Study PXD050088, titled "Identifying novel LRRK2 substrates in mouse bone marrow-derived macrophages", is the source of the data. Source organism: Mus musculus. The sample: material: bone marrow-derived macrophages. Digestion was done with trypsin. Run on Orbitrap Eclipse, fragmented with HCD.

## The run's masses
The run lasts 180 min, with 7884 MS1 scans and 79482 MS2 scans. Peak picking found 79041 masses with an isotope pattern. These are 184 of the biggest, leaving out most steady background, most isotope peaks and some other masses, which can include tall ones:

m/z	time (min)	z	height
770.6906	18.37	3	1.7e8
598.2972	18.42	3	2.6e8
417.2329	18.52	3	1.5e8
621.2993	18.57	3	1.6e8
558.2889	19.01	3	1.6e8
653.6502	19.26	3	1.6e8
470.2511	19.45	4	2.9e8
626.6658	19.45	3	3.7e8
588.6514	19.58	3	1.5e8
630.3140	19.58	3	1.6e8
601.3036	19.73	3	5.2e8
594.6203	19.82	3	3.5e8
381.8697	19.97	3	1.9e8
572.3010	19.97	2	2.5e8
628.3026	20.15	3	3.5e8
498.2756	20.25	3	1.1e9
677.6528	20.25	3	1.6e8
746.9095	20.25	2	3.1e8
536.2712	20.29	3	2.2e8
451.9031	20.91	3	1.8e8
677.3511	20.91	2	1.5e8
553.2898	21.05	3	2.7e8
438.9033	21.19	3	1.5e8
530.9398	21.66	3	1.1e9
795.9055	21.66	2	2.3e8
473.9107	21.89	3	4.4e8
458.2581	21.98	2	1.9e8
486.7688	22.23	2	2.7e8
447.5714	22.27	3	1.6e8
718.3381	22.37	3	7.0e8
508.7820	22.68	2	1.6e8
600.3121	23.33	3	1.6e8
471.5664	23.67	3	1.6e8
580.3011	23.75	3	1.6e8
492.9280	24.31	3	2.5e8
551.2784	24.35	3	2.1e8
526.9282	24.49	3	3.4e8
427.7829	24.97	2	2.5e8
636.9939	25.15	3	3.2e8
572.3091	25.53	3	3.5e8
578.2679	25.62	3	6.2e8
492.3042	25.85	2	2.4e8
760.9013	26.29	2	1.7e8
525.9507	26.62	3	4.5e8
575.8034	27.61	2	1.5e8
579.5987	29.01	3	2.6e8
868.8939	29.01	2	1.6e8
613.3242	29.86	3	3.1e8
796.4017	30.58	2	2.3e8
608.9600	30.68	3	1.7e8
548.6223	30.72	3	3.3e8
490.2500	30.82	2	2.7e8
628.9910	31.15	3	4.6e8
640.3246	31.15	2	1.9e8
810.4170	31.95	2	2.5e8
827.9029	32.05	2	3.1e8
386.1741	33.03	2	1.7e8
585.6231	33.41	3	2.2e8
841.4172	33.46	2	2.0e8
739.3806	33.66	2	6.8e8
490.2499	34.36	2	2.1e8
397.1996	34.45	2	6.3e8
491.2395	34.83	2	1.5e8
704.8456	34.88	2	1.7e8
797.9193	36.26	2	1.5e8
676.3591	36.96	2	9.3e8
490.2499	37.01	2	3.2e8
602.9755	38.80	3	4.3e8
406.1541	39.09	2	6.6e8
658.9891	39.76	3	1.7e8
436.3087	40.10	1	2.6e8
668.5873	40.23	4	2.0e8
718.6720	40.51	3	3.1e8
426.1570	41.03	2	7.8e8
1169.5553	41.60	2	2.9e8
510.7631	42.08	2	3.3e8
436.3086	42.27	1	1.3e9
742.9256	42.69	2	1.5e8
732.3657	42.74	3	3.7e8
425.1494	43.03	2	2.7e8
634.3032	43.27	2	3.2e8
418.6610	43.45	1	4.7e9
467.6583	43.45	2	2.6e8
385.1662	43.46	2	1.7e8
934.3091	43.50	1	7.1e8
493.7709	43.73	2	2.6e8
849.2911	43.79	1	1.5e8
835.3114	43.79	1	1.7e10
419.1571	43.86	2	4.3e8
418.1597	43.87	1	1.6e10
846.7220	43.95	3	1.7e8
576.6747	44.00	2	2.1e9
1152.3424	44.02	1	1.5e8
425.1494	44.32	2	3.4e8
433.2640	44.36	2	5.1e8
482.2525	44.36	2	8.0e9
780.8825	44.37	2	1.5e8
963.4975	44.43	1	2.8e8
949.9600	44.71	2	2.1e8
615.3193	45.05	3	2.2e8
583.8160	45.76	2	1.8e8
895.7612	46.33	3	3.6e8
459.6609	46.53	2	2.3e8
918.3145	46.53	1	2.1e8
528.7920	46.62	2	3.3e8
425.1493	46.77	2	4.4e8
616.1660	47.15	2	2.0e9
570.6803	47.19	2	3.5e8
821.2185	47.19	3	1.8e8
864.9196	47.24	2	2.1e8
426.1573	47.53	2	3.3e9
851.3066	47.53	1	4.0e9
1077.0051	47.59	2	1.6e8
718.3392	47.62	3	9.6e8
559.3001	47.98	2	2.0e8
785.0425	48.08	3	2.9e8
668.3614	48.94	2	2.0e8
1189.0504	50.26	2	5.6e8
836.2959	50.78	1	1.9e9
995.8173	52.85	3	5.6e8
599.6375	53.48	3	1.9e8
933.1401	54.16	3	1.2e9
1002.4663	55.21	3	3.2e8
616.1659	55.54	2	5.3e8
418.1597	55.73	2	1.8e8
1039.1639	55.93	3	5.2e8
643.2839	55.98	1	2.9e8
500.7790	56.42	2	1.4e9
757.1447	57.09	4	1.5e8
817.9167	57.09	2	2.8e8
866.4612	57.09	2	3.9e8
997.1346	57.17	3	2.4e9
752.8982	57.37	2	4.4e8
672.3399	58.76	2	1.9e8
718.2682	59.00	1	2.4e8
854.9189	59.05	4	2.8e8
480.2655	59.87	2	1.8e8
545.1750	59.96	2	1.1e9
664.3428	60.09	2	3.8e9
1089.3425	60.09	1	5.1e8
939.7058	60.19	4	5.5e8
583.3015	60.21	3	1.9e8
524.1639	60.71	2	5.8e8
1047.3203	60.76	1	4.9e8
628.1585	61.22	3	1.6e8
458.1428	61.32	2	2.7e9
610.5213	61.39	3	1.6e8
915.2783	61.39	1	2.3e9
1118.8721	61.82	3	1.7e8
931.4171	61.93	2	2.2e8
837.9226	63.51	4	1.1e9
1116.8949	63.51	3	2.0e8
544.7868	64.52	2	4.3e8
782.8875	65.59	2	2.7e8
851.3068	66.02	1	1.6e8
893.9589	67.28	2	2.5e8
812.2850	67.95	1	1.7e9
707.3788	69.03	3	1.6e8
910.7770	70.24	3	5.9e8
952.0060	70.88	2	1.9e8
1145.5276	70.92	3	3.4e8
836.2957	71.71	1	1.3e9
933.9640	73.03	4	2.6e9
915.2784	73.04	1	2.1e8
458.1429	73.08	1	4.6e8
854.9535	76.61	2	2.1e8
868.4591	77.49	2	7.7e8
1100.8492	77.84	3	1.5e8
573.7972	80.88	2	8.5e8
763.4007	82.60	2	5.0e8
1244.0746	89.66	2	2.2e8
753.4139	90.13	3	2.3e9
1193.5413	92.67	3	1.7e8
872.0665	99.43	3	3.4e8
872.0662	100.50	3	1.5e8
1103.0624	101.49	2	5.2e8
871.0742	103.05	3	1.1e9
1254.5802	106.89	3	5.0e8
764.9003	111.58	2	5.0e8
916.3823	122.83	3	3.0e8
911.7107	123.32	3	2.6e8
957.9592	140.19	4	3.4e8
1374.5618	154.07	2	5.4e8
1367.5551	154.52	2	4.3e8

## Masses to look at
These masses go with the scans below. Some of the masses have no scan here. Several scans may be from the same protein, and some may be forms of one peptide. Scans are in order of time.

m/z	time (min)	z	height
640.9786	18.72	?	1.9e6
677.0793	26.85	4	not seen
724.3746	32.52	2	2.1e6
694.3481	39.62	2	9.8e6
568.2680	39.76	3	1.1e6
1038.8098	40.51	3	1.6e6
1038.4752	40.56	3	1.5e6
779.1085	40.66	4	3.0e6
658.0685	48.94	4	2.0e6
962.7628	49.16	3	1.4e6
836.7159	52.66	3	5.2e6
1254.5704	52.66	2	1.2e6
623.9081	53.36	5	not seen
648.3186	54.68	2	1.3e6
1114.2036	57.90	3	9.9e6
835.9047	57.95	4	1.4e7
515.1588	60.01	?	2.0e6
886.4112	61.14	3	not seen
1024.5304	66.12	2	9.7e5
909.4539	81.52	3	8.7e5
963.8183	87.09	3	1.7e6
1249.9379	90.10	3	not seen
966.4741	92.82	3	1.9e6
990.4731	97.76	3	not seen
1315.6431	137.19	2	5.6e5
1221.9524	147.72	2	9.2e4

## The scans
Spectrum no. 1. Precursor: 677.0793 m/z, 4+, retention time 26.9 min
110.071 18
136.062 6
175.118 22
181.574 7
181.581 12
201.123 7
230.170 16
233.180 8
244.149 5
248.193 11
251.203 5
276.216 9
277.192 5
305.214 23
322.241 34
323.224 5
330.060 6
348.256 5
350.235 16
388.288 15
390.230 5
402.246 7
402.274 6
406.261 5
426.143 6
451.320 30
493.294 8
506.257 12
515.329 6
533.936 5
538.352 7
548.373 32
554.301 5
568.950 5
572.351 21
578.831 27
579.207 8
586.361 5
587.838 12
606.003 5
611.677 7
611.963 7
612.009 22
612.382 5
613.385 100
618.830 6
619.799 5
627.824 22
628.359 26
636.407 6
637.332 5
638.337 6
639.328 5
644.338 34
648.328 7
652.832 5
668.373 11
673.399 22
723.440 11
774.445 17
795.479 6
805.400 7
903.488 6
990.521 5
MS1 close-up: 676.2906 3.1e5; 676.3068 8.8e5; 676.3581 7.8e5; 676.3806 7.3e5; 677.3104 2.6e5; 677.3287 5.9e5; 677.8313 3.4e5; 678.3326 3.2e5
Proposed peptides: {"(tmtpro)-TSPSHHRQPS(ph)DTSETTGLVQR": 0.55, "(tmtpro)-TSPSHHRQPSDT(ph)SETTGLVQR": 0.30, "(tmtpro)-TSPS(ph)HHRQPSDTSETTGLVQR": 0.05, "(tmtpro)-TSPSHHRQPSDTS(ph)ETTGLVQR": 0.05}
The site of the modification is ambiguous.
Source protein: Rho guanine nucleotide exchange factor 11 (Arhgef11, Q68FM7)
Assigned peaks (top candidate): 175.118 y1 +R, 402.246 y3 +VQ, 515.329 y4 +L, 572.351 y5 +G, 673.399 y6 +T, 774.445 y7 +T, 903.488 y8 +E, 990.521 y9 +S, 406.261 b1 +(tmtpro)-T, 493.294 b2 +S, 554.301 b7++, 110.071 immonium H, 305.214 cleaved tag

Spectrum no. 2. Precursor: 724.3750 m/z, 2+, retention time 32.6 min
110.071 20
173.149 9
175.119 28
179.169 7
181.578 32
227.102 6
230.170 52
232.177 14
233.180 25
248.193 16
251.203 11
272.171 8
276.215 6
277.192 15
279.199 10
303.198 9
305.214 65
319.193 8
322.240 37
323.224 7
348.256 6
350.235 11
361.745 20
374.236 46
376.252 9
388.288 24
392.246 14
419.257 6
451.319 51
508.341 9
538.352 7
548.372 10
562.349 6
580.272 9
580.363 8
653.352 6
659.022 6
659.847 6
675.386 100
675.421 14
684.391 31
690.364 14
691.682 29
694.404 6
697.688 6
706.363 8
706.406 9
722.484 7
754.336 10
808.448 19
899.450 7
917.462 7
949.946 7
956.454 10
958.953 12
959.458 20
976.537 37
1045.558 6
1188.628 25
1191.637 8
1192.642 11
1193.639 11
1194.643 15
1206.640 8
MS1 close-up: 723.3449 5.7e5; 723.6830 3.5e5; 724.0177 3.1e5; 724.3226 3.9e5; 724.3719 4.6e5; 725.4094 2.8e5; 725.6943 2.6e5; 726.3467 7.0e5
Proposed peptides: {"(tmtpro)-S(ph)PAGGNEK(tmtpro)": 0.99}
Source protein: StAR-related lipid transfer protein 7, mitochondrial (Stard7, Q8R1R3)
Assigned peaks: 451.319 y1 +K(tmtpro), 580.363 y2 +E, 694.404 y3 +N, 808.448 y5 +GG, 976.537 y7 +PA, 562.349 y2-H2O, 899.450 b7-H3PO4, 675.386 prec-H3PO4++, 305.214 cleaved tag

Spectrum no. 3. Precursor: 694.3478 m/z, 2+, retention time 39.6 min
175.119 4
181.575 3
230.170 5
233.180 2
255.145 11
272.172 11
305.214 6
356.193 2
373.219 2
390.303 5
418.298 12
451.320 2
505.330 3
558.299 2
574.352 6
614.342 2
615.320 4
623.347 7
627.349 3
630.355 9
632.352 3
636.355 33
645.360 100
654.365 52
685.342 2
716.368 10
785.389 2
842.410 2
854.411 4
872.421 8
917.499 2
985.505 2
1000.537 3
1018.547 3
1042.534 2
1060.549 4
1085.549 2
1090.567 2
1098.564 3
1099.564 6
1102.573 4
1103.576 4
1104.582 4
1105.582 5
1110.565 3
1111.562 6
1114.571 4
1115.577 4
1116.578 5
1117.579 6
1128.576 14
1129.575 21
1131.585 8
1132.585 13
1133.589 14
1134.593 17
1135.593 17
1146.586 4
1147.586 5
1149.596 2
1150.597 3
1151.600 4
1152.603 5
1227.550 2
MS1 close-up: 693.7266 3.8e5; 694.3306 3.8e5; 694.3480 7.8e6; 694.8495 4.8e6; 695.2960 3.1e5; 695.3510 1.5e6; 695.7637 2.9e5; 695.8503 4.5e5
Proposed peptides: {"(tmtpro)-LSS(ph)TGGQTPR": 0.98}
Source protein: Protein IWS1 homolog (Iws1, Q8C1D8)
Assigned peaks: 175.119 y1 +R, 272.172 y2 +P, 373.219 y3 +T, 558.299 y5 +GQ, 615.320 y6 +G, 716.368 y7 +T, 418.298 b1 +(tmtpro)-L, 505.330 b2 +S, 255.145 y2-NH3, 356.193 y3-NH3, 785.389 y8-H3PO4, 872.421 y9-H3PO4, 574.352 b3-H3PO4, 917.499 b7-H3PO4, 1018.547 b8-H3PO4, 390.303 a1, 645.360 prec-H3PO4++, 685.342 prec-H2O++, 305.214 cleaved tag

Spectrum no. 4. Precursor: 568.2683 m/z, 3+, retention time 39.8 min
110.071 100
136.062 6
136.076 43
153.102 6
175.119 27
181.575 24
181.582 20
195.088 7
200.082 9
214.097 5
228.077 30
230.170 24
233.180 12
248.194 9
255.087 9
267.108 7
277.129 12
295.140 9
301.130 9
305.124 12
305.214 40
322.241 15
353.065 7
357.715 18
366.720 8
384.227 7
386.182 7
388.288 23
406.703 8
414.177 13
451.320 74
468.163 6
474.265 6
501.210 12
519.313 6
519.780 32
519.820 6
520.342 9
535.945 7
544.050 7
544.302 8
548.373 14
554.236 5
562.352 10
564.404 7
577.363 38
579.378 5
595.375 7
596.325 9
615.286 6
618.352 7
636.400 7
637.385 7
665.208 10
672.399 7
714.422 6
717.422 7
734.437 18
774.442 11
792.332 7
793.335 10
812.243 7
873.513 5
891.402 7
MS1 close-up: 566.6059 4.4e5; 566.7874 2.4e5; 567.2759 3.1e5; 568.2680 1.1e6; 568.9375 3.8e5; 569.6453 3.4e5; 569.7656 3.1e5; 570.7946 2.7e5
Proposed peptides: {"(ac)-AYHSAYGVHGS(ph)K(tmtpro)": 0.99}
Source protein: Protein YIF1A (Yif1a, Q91XB7)
Assigned peaks: 451.320 y1 +K(tmtpro), 406.703 y4++ +HGS(ph), 414.177 b3 +(ac)-AYH, 501.210 b4 +S, 792.332 b7 +AYG, 891.402 b8 +V, 520.342 y2-H3PO4, 577.363 y3-H3PO4, 714.422 y4-H3PO4, 357.715 y4-H3PO4++, 596.325 y9-H3PO4++, 554.236 b5-H2O, 386.182 a3, 110.071 immonium H, 136.076 immonium Y, 305.214 cleaved tag

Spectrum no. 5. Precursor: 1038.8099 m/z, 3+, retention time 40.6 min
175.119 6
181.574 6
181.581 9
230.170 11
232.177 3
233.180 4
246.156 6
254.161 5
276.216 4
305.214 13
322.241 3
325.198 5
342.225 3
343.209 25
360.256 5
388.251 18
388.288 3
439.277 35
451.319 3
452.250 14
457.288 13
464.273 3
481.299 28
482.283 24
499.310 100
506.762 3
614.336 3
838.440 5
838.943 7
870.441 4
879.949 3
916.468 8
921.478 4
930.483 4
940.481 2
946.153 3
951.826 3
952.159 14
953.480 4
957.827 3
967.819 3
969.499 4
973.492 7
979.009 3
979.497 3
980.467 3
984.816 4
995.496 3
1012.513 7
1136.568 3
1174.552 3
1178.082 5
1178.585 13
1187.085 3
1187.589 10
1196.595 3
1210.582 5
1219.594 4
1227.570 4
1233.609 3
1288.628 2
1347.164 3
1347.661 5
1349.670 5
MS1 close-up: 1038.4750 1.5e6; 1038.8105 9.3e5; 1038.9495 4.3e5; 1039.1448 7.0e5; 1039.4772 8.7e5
Proposed peptides: {"(tmtpro)-M(ox)PTQSDEEK(tmtpro)S(ph)PS(ph)PTAEDPRAR selected as M+1": 0.85}
Source protein: Metastasis-associated protein MTA3 (Mta3, Q924K8)
Assigned peaks: 175.119 y1 +R, 246.156 y2 +A, 499.310 y4 +PR, 614.336 y5 +D, 1012.513 y9, 506.762 y9++, 452.250 b1 +(tmtpro)-M(ox), 980.467 b6, 481.299 y4-H2O, 482.283 y4-NH3, 995.496 y9-NH3, 1178.585 y11-H3PO4, 916.468 b6-CH4SO, 1174.552 b8-CH4SO, 870.441 b10-H3PO4++, 325.198 int(PRA), 305.214 cleaved tag

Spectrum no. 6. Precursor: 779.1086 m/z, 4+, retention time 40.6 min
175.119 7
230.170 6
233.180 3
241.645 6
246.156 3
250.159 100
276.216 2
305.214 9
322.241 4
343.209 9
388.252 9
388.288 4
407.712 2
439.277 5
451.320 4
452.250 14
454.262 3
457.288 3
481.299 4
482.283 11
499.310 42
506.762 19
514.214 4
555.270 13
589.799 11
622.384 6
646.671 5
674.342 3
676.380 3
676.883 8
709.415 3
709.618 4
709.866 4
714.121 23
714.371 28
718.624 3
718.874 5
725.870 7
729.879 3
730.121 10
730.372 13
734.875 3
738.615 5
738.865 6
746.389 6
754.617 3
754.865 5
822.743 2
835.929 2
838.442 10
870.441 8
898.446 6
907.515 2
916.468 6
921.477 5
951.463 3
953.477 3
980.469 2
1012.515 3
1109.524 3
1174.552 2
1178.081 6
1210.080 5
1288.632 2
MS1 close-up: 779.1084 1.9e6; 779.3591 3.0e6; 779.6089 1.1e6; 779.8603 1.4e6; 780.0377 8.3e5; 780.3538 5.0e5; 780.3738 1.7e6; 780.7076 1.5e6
Proposed peptides: {"(tmtpro)-M(ox)PTQSDEEK(tmtpro)S(ph)PS(ph)PTAEDPRAR": 0.98}
Source protein: Metastasis-associated protein MTA3 (Mta3, Q924K8)
Assigned peaks: 175.119 y1 +R, 246.156 y2 +A, 499.310 y4 +PR, 250.159 y4++, 407.712 y7++ +AED, 1012.515 y9 +PT, 506.762 y9++, 452.250 b1 +(tmtpro)-M(ox), 980.469 b6, 835.929 b9++ +EEK(tmtpro), 481.299 y4-H2O, 482.283 y4-NH3, 241.645 y4-NH3++, 898.446 y8-NH3, 589.799 y11-H3PO4++, 916.468 b6-CH4SO, 1174.552 b8-CH4SO, 870.441 b10-H3PO4++, 754.617 prec-H3PO4++++, 514.214 int(PTAED), 305.214 cleaved tag, 754.865 prec-H3PO4++++ isotope

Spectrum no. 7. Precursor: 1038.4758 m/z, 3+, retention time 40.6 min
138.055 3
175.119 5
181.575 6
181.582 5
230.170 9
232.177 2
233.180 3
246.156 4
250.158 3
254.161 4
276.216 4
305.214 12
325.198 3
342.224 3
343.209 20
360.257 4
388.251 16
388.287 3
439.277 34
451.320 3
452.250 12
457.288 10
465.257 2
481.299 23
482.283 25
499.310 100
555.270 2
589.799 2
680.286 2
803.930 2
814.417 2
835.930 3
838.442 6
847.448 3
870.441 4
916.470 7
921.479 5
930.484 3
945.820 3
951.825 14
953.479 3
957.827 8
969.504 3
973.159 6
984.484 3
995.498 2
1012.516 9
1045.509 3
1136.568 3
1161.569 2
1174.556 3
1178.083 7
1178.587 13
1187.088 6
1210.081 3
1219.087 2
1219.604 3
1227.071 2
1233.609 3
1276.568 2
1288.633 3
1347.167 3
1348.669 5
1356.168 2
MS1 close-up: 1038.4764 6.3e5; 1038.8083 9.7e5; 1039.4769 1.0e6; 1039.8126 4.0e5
Same neutral mass as scan 6, at another charge and at about the same time. The peaks in common include scan 6's b1, b9++, y1, y2, y4, y4++ and y9.
Proposed peptides: {"(tmtpro)-M(ox)PTQSDEEK(tmtpro)S(ph)PS(ph)PTAEDPRAR": 0.85}
Source protein: Metastasis-associated protein MTA3 (Mta3, Q924K8)
Assigned peaks: 175.119 y1 +R, 246.156 y2 +A, 499.310 y4 +PR, 250.158 y4++, 814.417 y7 +AED, 1012.516 y9 +PT, 1276.568 y11 +PS(ph), 452.250 b1 +(tmtpro)-M(ox), 835.930 b9++, 481.299 y4-H2O, 482.283 y4-NH3, 995.498 y9-NH3, 1178.587 y11-H3PO4, 589.799 y11-H3PO4++, 916.470 b6-CH4SO, 1045.509 b7-CH4SO, 1174.556 b8-CH4SO, 870.441 b10-H3PO4++, 325.198 int(PRA), 305.214 cleaved tag

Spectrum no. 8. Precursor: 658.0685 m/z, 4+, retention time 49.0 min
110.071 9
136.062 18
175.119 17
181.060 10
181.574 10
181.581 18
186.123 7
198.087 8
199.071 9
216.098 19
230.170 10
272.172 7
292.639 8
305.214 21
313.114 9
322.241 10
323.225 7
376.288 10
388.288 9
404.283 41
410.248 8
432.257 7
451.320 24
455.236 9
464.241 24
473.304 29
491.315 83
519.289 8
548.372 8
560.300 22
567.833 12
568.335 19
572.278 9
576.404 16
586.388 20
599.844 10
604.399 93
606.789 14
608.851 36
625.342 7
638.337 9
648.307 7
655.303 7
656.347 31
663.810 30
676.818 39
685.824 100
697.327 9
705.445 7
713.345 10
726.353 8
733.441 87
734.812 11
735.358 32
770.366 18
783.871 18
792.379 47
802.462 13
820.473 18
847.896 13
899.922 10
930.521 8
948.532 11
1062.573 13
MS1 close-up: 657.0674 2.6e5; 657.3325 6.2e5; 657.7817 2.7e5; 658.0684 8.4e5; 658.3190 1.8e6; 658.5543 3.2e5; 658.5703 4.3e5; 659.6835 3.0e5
Proposed peptides: {"(tmtpro)-VSLESQNVGTS(ph)TDRDHSGISR": 0.85, "(tmtpro)-VSLESQNVGTST(ph)DRDHSGISR": 0.05, "(tmtpro)-VSLESQNVGT(ph)STDRDHSGISR": 0.05}
The site of the modification is ambiguous.
Source protein: Ras and Rab interactor 3 (Rin3, P59729)
Assigned peaks (top candidate): 175.119 y1 +R, 432.257 y4 +GIS, 519.289 y5 +S, 656.347 y6 +H, 464.241 y8++ +RD, 572.278 y10++ +TD, 734.812 y13++ +GTS(ph), 404.283 b1 +(tmtpro)-V, 491.315 b2 +S, 604.399 b3 +L, 733.441 b4 +E, 820.473 b5 +S, 948.532 b6 +Q, 1062.573 b7 +N, 638.337 y6-H2O, 455.236 y8-H2O++, 606.789 y11-H3PO4++, 685.824 y13-H3PO4++, 735.358 y14-H3PO4++, 792.379 y15-H3PO4++, 899.922 y17-H3PO4++, 473.304 b2-H2O, 586.388 b3-H2O, 802.462 b5-H2O, 930.521 b6-H2O, 376.288 a1, 576.404 a3, 705.445 a4, 198.087 int(SQ-H2O), 216.098 int(SQ), 110.071 immonium H, 305.214 cleaved tag

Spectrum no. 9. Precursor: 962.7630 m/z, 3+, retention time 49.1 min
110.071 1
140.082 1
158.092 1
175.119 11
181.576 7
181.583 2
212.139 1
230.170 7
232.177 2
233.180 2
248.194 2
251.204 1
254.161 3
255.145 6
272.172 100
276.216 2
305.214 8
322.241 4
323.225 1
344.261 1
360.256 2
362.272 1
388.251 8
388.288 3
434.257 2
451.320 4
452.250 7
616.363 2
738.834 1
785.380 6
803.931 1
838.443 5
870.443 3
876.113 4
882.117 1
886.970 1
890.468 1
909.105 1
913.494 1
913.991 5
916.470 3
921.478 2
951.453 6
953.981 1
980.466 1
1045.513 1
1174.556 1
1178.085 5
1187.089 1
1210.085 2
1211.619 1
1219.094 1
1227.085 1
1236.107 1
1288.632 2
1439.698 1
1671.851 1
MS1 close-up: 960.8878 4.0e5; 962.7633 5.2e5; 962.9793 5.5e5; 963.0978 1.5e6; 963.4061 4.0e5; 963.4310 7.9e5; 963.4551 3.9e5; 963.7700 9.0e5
Relative to scan 6, the neutral mass is about 227.14 Da lighter. Shared peaks include scan 6's b1, b6 and y1. Moved by the same mass: scan 6's y4 to 272.172 (y2 here), y9 to 785.380 (y7 here).
Proposed peptides: {"(tmtpro)-M(ox)PTQSDEEK(tmtpro)S(ph)PS(ph)PTAEDPR": 0.85}
Source protein: Metastasis-associated protein MTA3 (Mta3, Q924K8)
Assigned peaks: 175.119 y1 +R, 272.172 y2 +P, 785.380 y7, 452.250 b1 +(tmtpro)-M(ox), 980.466 b6, 158.092 y1-NH3, 254.161 y2-H2O, 255.145 y2-NH3, 951.453 y9-H3PO4, 916.470 b6-CH4SO, 1045.513 b7-CH4SO, 1174.556 b8-CH4SO, 870.443 b10-H3PO4++, 305.214 cleaved tag

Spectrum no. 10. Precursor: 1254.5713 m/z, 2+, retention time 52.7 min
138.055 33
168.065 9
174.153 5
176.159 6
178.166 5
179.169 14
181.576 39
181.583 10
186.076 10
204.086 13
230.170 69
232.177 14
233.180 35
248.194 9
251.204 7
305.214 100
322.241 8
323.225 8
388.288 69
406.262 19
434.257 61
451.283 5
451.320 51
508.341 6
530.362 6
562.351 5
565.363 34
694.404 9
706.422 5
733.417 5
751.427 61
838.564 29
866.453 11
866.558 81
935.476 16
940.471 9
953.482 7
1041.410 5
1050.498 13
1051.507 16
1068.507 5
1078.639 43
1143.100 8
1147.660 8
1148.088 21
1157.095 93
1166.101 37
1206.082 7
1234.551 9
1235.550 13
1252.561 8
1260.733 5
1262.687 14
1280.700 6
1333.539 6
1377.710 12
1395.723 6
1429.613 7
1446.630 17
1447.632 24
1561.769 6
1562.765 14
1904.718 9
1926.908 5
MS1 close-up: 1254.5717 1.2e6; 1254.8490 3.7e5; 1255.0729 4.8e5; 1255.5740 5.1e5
Proposed peptides: {"(tmtpro)-EK(tmtpro)PDS(ph)DDS(ph)DGENK(tmtpro)": 0.99}
Source protein: Protein IWS1 homolog (Iws1, Q8C1D8)
Assigned peaks: 451.320 y1 +K(tmtpro), 565.363 y2 +N, 694.404 y3 +E, 751.427 y4 +G, 866.453 y5 +D, 434.257 b1 +(tmtpro)-E, 866.558 b2 +K(tmtpro), 1078.639 b4 +PD, 733.417 y4-H2O, 935.476 y6-H3PO4, 1050.498 y7-H3PO4, 1147.660 b5-H3PO4, 1262.687 b6-H3PO4, 1377.710 b7-H3PO4, 406.262 a1, 838.564 a2, 305.214 cleaved tag, 1051.507 y7-H3PO4 isotope

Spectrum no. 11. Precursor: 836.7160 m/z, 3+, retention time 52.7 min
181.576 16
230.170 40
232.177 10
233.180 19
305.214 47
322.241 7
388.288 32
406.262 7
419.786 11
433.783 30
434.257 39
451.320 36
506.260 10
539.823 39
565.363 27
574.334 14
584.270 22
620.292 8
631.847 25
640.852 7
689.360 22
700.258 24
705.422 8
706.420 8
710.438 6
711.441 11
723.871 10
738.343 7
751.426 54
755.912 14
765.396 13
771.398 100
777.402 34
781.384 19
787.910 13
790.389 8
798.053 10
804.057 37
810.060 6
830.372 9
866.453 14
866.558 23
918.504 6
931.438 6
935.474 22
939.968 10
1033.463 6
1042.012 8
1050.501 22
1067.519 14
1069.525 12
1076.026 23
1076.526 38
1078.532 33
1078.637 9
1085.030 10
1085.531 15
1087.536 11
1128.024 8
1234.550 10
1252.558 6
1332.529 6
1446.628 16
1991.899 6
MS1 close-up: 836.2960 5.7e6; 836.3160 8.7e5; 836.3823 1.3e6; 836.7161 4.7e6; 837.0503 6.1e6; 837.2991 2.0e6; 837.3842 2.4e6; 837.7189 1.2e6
Same neutral mass as scan 10, at another charge and at about the same time. Shared peaks include scan 10's b1, b2, b4, y1, y2, y4 and y5.
Proposed peptides: {"(tmtpro)-EK(tmtpro)PDS(ph)DDS(ph)DGENK(tmtpro)": 0.99}
Source protein: Protein IWS1 homolog (Iws1, Q8C1D8)
Assigned peaks: 451.320 y1 +K(tmtpro), 565.363 y2 +N, 751.426 y4 +GE, 866.453 y5 +D, 434.257 b1 +(tmtpro)-E, 866.558 b2 +K(tmtpro), 433.783 b2++, 1078.637 b4 +PD, 539.823 b4++, 738.343 b7++ +S(ph)DD, 935.474 y6-H3PO4, 1050.501 y7-H3PO4, 1332.529 y9-H3PO4, 574.334 b5-H3PO4++, 631.847 b6-H3PO4++, 689.360 b7-H3PO4++, 830.372 b9-H3PO4++, 406.262 a1, 804.057 prec-H3PO4+++, 305.214 cleaved tag

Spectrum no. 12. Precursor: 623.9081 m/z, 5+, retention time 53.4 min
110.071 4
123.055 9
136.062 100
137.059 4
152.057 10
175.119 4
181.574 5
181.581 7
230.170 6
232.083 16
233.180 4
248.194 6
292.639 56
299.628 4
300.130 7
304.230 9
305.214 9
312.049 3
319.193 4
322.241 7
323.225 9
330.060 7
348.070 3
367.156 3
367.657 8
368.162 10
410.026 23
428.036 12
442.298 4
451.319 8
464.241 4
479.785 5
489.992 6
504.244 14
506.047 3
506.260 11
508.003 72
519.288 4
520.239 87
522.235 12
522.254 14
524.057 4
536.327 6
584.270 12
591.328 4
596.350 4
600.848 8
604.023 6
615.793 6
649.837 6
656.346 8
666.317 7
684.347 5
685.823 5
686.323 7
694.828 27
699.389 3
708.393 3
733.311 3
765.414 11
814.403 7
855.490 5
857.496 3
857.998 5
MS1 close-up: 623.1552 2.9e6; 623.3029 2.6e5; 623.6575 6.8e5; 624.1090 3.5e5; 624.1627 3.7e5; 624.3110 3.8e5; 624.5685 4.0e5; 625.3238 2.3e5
Proposed peptides: {"(tmtpro)-IS(ph)ERVSLESQNVGTSTDRDHSGISR selected as M+1": 0.55, "(tmtpro)-ISERVS(ph)LESQNVGTSTDRDHSGISR selected as M+1": 0.40}
The site of the modification is ambiguous.
Source protein: Ras and Rab interactor 3 (Rin3, P59729)
Assigned peaks (top candidate): 175.119 y1 +R, 519.288 y5, 656.346 y6 +H, 464.241 y8++ +RD, 615.793 y11++ +STD, 666.317 y12++ +T, 694.828 y13++ +G, 649.837 b8++, 814.403 b11++ +SQN, 685.823 y13-H2O++, 479.785 b6-H3PO4++, 536.327 b7-H3PO4++, 600.848 b8-H3PO4++, 684.347 b9-H2O++, 708.393 b10-H3PO4++, 765.414 b11-H3PO4++, 110.071 immonium H, 305.214 cleaved tag, 686.323 y13-H2O++ isotope

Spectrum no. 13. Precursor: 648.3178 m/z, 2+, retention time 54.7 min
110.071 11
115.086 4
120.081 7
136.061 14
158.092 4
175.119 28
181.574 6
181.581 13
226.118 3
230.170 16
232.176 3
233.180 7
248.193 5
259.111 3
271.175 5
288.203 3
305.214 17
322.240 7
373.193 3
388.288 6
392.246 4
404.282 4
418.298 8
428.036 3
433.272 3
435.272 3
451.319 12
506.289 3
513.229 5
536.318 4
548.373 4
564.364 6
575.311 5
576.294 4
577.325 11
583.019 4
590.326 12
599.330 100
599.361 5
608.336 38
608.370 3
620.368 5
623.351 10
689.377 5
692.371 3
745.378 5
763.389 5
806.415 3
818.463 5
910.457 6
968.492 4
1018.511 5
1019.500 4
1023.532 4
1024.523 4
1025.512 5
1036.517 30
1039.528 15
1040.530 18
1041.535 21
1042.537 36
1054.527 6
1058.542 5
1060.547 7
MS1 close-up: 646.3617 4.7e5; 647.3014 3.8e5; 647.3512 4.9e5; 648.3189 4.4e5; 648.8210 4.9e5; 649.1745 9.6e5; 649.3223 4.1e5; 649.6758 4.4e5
Proposed peptides: {"(tmtpro)-SNS(ph)STFIR": 0.95}
Source protein: A-kinase anchor protein 8 (Akap8, Q9DBR0)
Assigned peaks: 175.119 y1 +R, 288.203 y2 +I, 435.272 y3 +F, 536.318 y4 +T, 623.351 y5 +S, 392.246 b1 +(tmtpro)-S, 506.289 b2 +N, 158.092 y1-NH3, 271.175 y2-NH3, 692.371 y6-H3PO4, 806.415 y7-H3PO4, 575.311 b3-H3PO4, 763.389 b5-H3PO4, 910.457 b6-H3PO4, 599.330 prec-H3PO4++, 120.081 immonium F, 305.214 cleaved tag

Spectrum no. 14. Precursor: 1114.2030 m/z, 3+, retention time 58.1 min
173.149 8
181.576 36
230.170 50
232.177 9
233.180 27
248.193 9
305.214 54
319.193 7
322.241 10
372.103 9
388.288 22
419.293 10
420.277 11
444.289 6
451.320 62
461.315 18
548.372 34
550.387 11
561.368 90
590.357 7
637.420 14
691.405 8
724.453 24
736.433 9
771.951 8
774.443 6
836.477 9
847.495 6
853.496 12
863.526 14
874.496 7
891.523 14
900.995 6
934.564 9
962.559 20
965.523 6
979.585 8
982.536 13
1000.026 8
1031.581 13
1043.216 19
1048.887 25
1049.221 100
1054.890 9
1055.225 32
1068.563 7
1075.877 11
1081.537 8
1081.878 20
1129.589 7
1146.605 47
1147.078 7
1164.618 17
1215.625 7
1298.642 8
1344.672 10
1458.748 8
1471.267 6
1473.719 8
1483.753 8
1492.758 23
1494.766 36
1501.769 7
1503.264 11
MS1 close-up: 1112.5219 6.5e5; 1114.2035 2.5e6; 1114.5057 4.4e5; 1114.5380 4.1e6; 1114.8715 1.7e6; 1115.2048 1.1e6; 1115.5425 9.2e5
Proposed peptides: {"(tmtpro)-RETTVAS(ph)DS(ph)EEEAGK(tmtpro)EESSVK(tmtpro)": 0.99}
Source protein: Protein IWS1 homolog (Iws1, Q8C1D8)
Assigned peaks: 451.320 y1 +K(tmtpro), 550.387 y2 +V, 637.420 y3 +S, 724.453 y4 +S, 853.496 y5 +E, 982.536 y6 +E, 736.433 y8++ +GK(tmtpro), 771.951 y9++ +A, 836.477 y10++ +E, 900.995 y11++ +E, 965.523 y12++ +E, 461.315 b1 +(tmtpro)-R, 590.357 b2 +E, 691.405 b3 +T, 891.523 b5 +TV, 962.559 b6 +A, 1000.026 y13-H3PO4++, 774.443 b4-H2O, 874.496 b5-NH3, 1031.581 b7-H3PO4, 1146.605 b8-H3PO4, 863.526 a5, 934.564 a6, 1081.537 prec-H3PO4+++, 561.368 int(AGK(tmtpro)), 305.214 cleaved tag, 1081.878 prec-H3PO4+++ isotope

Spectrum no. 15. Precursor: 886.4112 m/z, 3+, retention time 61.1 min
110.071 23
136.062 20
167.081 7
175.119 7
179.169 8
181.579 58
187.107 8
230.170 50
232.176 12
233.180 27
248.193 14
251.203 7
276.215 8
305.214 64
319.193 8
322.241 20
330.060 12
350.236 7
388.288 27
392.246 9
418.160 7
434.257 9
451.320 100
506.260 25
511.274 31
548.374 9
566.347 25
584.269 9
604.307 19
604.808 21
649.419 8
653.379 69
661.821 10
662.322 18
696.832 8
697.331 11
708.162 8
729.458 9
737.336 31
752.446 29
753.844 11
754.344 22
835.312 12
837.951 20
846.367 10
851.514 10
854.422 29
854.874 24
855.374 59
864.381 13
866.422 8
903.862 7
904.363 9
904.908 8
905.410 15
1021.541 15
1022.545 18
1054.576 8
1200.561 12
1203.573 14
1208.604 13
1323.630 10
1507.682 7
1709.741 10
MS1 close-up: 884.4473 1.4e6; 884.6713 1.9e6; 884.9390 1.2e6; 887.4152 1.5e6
Proposed peptides: {"(tmtpro)-SRVVC(cam)DADDS(ph)DSDVVSDK(tmtpro)": 0.90, "(tmtpro)-SRVVC(cam)DADDSDS(ph)DVVSDK(tmtpro)": 0.10}
The site of the modification is ambiguous.
Source protein: Protein IWS1 homolog (Iws1, Q8C1D8)
Assigned peaks (top candidate): 451.320 y1 +K(tmtpro), 566.347 y2 +D, 653.379 y3 +S, 752.446 y4 +V, 851.514 y5 +V, 392.246 b1 +(tmtpro)-S, 1021.541 b6, 511.274 b6++, 604.307 b8++ +AD, 661.821 b9++ +D, 903.862 b13++, 729.458 b4-NH3, 753.844 b11-H3PO4++, 854.874 b13-H3PO4++, 305.214 cleaved tag, 604.808 b8++ isotope, 904.363 b13++ isotope, 1022.545 b6 isotope

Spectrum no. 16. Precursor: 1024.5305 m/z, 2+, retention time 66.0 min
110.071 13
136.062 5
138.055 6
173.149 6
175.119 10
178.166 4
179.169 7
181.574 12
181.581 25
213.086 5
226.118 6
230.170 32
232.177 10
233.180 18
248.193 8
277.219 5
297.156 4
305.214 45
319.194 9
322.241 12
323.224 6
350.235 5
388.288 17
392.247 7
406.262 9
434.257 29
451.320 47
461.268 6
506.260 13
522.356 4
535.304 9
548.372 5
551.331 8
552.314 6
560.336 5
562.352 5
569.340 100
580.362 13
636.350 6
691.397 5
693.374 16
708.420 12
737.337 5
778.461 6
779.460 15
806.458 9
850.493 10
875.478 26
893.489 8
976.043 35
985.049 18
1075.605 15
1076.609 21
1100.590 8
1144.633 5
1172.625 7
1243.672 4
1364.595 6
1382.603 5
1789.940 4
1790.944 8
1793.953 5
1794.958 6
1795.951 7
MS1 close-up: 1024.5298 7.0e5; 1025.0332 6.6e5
Proposed peptides: {"(tmtpro)-ETTGLS(ph)PQAAQEK(tmtpro)": 0.99}
Source protein: Zinc finger protein with KRAB and SCAN domains 1 (Zkscan1, Q8BGS3)
Assigned peaks: 451.320 y1 +K(tmtpro), 580.362 y2 +E, 708.420 y3 +Q, 779.460 y4 +A, 850.493 y5 +A, 1075.605 y7 +PQ, 434.257 b1 +(tmtpro)-E, 535.304 b2 +T, 636.350 b3 +T, 693.374 b4 +G, 806.458 b5 +L, 562.352 y2-H2O, 691.397 y3-NH3, 1144.633 y8-H3PO4, 875.478 b6-H3PO4, 1100.590 b8-H3PO4, 406.262 a1, 778.461 a5, 297.156 int(PQA), 305.214 cleaved tag

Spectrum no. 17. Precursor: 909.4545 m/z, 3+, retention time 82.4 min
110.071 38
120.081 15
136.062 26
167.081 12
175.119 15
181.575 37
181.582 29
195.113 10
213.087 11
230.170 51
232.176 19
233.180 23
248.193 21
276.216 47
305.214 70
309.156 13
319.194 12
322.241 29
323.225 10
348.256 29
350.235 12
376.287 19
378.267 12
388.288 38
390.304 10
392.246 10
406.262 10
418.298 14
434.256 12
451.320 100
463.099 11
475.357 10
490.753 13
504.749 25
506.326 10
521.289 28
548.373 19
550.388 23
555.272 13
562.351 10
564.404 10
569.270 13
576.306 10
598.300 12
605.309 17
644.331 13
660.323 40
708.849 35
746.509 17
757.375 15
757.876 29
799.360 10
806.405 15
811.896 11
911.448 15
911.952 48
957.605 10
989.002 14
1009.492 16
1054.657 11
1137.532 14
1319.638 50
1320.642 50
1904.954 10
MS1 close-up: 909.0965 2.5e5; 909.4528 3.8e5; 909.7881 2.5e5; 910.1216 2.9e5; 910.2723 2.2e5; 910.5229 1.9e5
Proposed peptides: {"(tmtpro)-SVSEDEGEVTSSIIEIES(ph)K(tmtpro)": 0.45}
Source protein: Centrosomal protein of 295 kDa (Cep295, Q8BQ48), if the peptide is right
Assigned peaks: 451.320 y1 +K(tmtpro), 1904.954 y14, 392.246 b1 +(tmtpro)-S, 1137.532 b8, 1319.638 b10-H2O, 305.214 cleaved tag, 1320.642 b10-H2O isotope

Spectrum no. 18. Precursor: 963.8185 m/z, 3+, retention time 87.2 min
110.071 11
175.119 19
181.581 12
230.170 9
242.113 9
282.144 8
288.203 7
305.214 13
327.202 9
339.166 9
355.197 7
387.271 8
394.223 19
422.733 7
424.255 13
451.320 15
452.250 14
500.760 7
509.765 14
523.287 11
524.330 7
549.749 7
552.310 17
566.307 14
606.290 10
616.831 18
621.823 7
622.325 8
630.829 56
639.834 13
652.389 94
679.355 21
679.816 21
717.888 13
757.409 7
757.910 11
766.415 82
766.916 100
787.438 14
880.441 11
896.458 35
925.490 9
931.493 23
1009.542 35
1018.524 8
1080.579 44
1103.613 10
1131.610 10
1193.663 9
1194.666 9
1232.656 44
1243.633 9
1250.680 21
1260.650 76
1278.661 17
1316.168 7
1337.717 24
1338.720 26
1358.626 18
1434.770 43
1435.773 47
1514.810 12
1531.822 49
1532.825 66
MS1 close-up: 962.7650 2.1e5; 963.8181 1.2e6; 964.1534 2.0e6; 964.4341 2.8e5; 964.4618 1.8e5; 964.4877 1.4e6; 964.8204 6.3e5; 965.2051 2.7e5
Proposed peptides: {"(tmtpro)-RQES(ph)GSSLEPPSGLALEDGAHVLR": 0.98}
Source protein: Trafficking protein particle complex subunit 10 (Trappc10, Q3TLI0)
Assigned peaks: 175.119 y1 +R, 288.203 y2 +L, 387.271 y3 +V, 524.330 y4 +H, 652.389 y6 +GA, 896.458 y8 +ED, 1009.542 y9 +L, 1080.579 y10 +A, 1193.663 y11 +L, 1250.680 y12 +G, 1337.717 y13 +S, 1434.770 y14 +P, 717.888 y14++, 1531.822 y15 +P, 766.415 y15++, 1358.626 b9, 679.816 b9++, 757.409 y15-H2O++, 787.438 b4-H3PO4, 394.223 b4-H3PO4++, 422.733 b5-H3PO4++, 931.493 b6-H3PO4, 1018.524 b7-H3PO4, 509.765 b7-H3PO4++, 549.749 b7-H2O++, 1131.610 b8-H3PO4, 566.307 b8-H3PO4++, 606.290 b8-H2O++, 1260.650 b9-H3PO4, 630.829 b9-H3PO4++, 679.355 b10-H3PO4++, 242.113 int(PSG), 282.144 int(PPS), 339.166 int(PPSG), 355.197 int(PSGL), 452.250 int(PPSGL), 523.287 int(PPSGLA), 110.071 immonium H, 305.214 cleaved tag, 757.910 y15-H2O++ isotope, 766.916 y15++ isotope, 1194.666 y11 isotope, 1338.720 y13 isotope, 1435.773 y14 isotope, 1532.825 y15 isotope

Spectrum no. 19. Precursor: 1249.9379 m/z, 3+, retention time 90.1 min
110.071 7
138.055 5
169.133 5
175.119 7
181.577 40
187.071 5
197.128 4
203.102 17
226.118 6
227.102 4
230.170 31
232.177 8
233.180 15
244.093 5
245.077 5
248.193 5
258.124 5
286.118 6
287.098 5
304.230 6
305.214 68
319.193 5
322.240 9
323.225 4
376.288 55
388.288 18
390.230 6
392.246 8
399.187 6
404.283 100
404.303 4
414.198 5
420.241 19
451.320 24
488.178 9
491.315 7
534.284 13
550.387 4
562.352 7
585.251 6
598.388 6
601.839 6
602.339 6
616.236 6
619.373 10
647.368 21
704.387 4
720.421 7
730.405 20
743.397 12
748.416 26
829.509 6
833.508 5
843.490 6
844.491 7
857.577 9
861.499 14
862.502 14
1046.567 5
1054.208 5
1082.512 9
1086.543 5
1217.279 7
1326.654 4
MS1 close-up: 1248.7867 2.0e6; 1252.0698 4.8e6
Proposed peptides: unidentified

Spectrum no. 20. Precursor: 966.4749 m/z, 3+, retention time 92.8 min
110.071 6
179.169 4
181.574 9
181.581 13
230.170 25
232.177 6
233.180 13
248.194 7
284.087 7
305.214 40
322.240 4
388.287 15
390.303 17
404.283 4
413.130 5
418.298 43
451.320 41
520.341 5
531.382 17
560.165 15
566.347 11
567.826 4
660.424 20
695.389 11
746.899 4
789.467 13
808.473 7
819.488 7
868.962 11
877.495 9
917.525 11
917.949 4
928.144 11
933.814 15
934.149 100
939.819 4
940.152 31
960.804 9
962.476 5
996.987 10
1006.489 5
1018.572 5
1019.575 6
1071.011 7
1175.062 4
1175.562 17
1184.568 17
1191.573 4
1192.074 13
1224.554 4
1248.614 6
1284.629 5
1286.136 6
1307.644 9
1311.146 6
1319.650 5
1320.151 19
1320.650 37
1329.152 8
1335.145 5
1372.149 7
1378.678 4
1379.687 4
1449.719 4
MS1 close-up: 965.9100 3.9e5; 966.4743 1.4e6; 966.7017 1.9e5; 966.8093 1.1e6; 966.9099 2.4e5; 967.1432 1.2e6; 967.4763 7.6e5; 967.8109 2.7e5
Proposed peptides: {"(tmtpro)-LLEEQTC(cam)EAASETRS(ph)IEDK(tmtpro)": 0.85, "(tmtpro)-LLEEQTC(cam)EAASET(ph)RSIEDK(tmtpro)": 0.10}
The site of the modification is ambiguous.
Source protein: A-kinase anchor protein 8 (Akap8, Q9DBR0)
Assigned peaks (top candidate): 451.320 y1 +K(tmtpro), 566.347 y2 +D, 695.389 y3 +E, 808.473 y4 +I, 418.298 b1 +(tmtpro)-L, 531.382 b2 +L, 660.424 b3 +E, 789.467 b4 +E, 917.525 b5 +Q, 1018.572 b6 +T, 1307.644 b8 +C(cam)E, 1378.678 b9 +A, 1449.719 b10 +A, 877.495 y5-H3PO4, 567.826 y7-H3PO4++, 746.899 y11-H3PO4++, 1191.573 y18-H3PO4++, 1175.062 b18-H3PO4++, 390.303 a1, 933.814 prec-H3PO4+++, 960.804 prec-NH3+++, 305.214 cleaved tag, 1379.687 b9 isotope

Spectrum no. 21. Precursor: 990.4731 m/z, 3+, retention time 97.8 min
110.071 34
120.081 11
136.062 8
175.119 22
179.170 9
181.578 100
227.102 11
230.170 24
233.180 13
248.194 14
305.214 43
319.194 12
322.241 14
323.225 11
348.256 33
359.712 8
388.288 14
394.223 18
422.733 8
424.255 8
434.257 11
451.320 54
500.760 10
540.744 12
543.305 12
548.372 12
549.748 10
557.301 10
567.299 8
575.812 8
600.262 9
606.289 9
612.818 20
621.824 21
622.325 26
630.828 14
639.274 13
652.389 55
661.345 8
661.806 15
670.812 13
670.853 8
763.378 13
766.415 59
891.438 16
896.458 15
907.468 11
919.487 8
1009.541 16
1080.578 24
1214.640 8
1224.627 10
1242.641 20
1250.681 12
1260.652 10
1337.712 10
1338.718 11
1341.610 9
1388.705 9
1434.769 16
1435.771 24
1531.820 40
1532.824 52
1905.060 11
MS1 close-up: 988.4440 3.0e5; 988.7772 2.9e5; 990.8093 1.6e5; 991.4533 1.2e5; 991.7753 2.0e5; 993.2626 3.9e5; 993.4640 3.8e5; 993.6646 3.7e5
Relative to scan 18, the neutral mass is about 79.96 Da heavier. Recurring here: scan 18's y8, y9, y10, y12, y13, y14, y15 and y15++.
Proposed peptides: {"(tmtpro)-RQES(ph)GSS(ph)LEPPSGLALEDGAHVLR": 0.60, "(tmtpro)-RQES(ph)GS(ph)SLEPPSGLALEDGAHVLR": 0.35}
The site of the modification is ambiguous.
Source protein: Trafficking protein particle complex subunit 10 (Trappc10, Q3TLI0)
Assigned peaks (top candidate): 175.119 y1 +R, 652.389 y6, 896.458 y8 +ED, 1009.541 y9 +L, 1080.578 y10 +A, 1250.681 y12 +GL, 1337.712 y13 +S, 1434.769 y14 +P, 1531.820 y15 +P, 766.415 y15++, 359.712 b3++ +(tmtpro)-RQE, 1341.610 b22++, 394.223 b4-H3PO4++, 422.733 b5-H3PO4++, 549.748 b7-H3PO4++, 606.289 b8-H3PO4++, 670.812 b9-H3PO4++, 110.071 immonium H, 305.214 cleaved tag, 1338.718 y13 isotope, 1435.771 y14 isotope, 1532.824 y15 isotope

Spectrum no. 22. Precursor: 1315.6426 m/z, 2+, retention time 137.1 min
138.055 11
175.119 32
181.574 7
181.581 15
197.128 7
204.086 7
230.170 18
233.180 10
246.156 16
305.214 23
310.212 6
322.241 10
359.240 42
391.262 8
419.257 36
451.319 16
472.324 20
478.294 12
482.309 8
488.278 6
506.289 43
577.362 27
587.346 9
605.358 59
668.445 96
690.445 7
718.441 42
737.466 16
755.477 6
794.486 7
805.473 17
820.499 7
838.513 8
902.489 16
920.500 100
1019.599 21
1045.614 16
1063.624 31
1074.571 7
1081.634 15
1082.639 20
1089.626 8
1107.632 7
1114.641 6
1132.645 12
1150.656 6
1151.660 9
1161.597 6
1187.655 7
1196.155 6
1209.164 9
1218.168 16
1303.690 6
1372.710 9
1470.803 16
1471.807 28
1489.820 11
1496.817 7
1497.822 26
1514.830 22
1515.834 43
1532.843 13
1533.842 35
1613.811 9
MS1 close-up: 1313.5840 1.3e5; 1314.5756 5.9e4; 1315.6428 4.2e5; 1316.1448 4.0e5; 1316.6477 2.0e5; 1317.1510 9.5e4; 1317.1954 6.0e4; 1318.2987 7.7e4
Proposed peptides: {"(tmtpro)-NSVLSDPGLDS(ph)PQTS(ph)PVILAR": 0.75, "(tmtpro)-NSVLSDPGLDS(ph)PQT(ph)SPVILAR": 0.20}
The site of the modification is ambiguous.
Source protein: Rho guanine nucleotide exchange factor 11 (Arhgef11, Q68FM7)
Assigned peaks (top candidate): 175.119 y1 +R, 246.156 y2 +A, 359.240 y3 +L, 472.324 y4 +I, 668.445 y6 +PV, 1161.597 y10, 419.257 b1 +(tmtpro)-N, 506.289 b2 +S, 605.358 b3 +V, 718.441 b4 +L, 805.473 b5 +S, 920.500 b6 +D, 1074.571 b8 +PG, 1187.655 b9 +L, 737.466 y7-H3PO4, 838.513 y8-H3PO4, 1063.624 y10-H3PO4, 488.278 b2-H2O, 587.346 b3-H2O, 902.489 b6-H2O, 391.262 a1, 478.294 a2, 577.362 a3, 690.445 a4, 197.128 int(PV), 310.212 int(PVI), 305.214 cleaved tag

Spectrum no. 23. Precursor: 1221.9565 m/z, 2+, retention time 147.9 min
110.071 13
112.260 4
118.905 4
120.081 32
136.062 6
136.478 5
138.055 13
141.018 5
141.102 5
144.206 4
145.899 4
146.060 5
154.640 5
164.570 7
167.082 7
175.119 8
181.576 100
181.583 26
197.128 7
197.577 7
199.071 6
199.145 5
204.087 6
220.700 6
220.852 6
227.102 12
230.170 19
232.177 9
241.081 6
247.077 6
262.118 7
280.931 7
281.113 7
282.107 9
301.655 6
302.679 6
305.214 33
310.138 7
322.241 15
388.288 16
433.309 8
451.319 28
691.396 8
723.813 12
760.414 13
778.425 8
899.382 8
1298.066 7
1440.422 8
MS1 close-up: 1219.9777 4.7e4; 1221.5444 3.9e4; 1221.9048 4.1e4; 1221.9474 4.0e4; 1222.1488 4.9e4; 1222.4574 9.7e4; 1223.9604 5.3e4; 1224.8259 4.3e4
Proposed peptides: no confident match

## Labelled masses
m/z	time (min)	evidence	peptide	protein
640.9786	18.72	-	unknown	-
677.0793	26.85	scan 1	(tmtpro)-TSPSHHRQPS(ph)DTSETTGLVQR (site uncertain)	Arhgef11
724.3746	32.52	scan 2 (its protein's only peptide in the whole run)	(tmtpro)-S(ph)PAGGNEK(tmtpro)	Stard7 (rests on one peptide)
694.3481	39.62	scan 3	(tmtpro)-LSS(ph)TGGQTPR	Iws1
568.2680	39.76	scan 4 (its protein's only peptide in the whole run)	(ac)-AYHSAYGVHGS(ph)K(tmtpro)	Yif1a (rests on one peptide)
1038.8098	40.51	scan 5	(tmtpro)-M(ox)PTQSDEEK(tmtpro)S(ph)PS(ph)PTAEDPRAR selected as M+1	Mta3
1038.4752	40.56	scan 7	(tmtpro)-M(ox)PTQSDEEK(tmtpro)S(ph)PS(ph)PTAEDPRAR	Mta3
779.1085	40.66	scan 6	(tmtpro)-M(ox)PTQSDEEK(tmtpro)S(ph)PS(ph)PTAEDPRAR	Mta3
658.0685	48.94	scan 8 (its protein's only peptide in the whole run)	(tmtpro)-VSLESQNVGTS(ph)TDRDHSGISR (site uncertain)	Rin3 (rests on one peptide)
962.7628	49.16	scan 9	(tmtpro)-M(ox)PTQSDEEK(tmtpro)S(ph)PS(ph)PTAEDPR	Mta3
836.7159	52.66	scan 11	(tmtpro)-EK(tmtpro)PDS(ph)DDS(ph)DGENK(tmtpro)	Iws1
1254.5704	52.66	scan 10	(tmtpro)-EK(tmtpro)PDS(ph)DDS(ph)DGENK(tmtpro)	Iws1
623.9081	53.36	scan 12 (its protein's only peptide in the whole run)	(tmtpro)-IS(ph)ERVSLESQNVGTSTDRDHSGISR selected as M+1 (site uncertain)	Rin3 (rests on one peptide)
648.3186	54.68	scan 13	(tmtpro)-SNS(ph)STFIR	Akap8
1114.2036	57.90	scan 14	(tmtpro)-RETTVAS(ph)DS(ph)EEEAGK(tmtpro)EESSVK(tmtpro)	Iws1
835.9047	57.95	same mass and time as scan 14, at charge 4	(tmtpro)-RETTVAS(ph)DS(ph)EEEAGK(tmtpro)EESSVK(tmtpro)	Iws1
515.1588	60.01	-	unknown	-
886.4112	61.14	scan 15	(tmtpro)-SRVVC(cam)DADDS(ph)DSDVVSDK(tmtpro) (site uncertain)	Iws1
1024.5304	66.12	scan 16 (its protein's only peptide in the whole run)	(tmtpro)-ETTGLS(ph)PQAAQEK(tmtpro)	Zkscan1 (rests on one peptide)
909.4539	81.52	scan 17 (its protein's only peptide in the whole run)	(tmtpro)-SVSEDEGEVTSSIIEIES(ph)K(tmtpro) (only a guess)	Cep295, if the peptide is right (rests on one peptide)
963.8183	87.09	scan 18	(tmtpro)-RQES(ph)GSSLEPPSGLALEDGAHVLR	Trappc10
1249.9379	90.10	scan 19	unknown	-
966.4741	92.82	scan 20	(tmtpro)-LLEEQTC(cam)EAASETRS(ph)IEDK(tmtpro) (site uncertain)	Akap8
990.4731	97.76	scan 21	(tmtpro)-RQES(ph)GSS(ph)LEPPSGLALEDGAHVLR (site uncertain)	Trappc10
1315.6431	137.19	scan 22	(tmtpro)-NSVLSDPGLDS(ph)PQTS(ph)PVILAR (site uncertain)	Arhgef11
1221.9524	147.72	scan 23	unknown	-

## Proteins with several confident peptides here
- Scans 1 and 22: 2 peptides of Rho guanine nucleotide exchange factor 11 (Arhgef11, Q68FM7). These scans cover residues 26-46 and 281-301 of its 1552 residues.
- Scans 3, 10, 11, 14 and 15: 4 peptides of Protein IWS1 homolog (Iws1, Q8C1D8). These scans cover residues 273-285, 357-374, 378-398 and 665-674 of its 766 residues.
- Scans 5, 6, 7 and 9: 2 peptides of Metastasis-associated protein MTA3 (Mta3, Q924K8). These scans cover residues 416-436 of its 591 residues.
- Scans 8 and 12: 2 peptides of Ras and Rab interactor 3 (Rin3, P59729). These scans cover residues 384-408 of its 980 residues.
- Scans 13 and 20: 2 peptides of A-kinase anchor protein 8 (Akap8, Q9DBR0). These scans cover residues 199-206 and 620-638 of its 687 residues.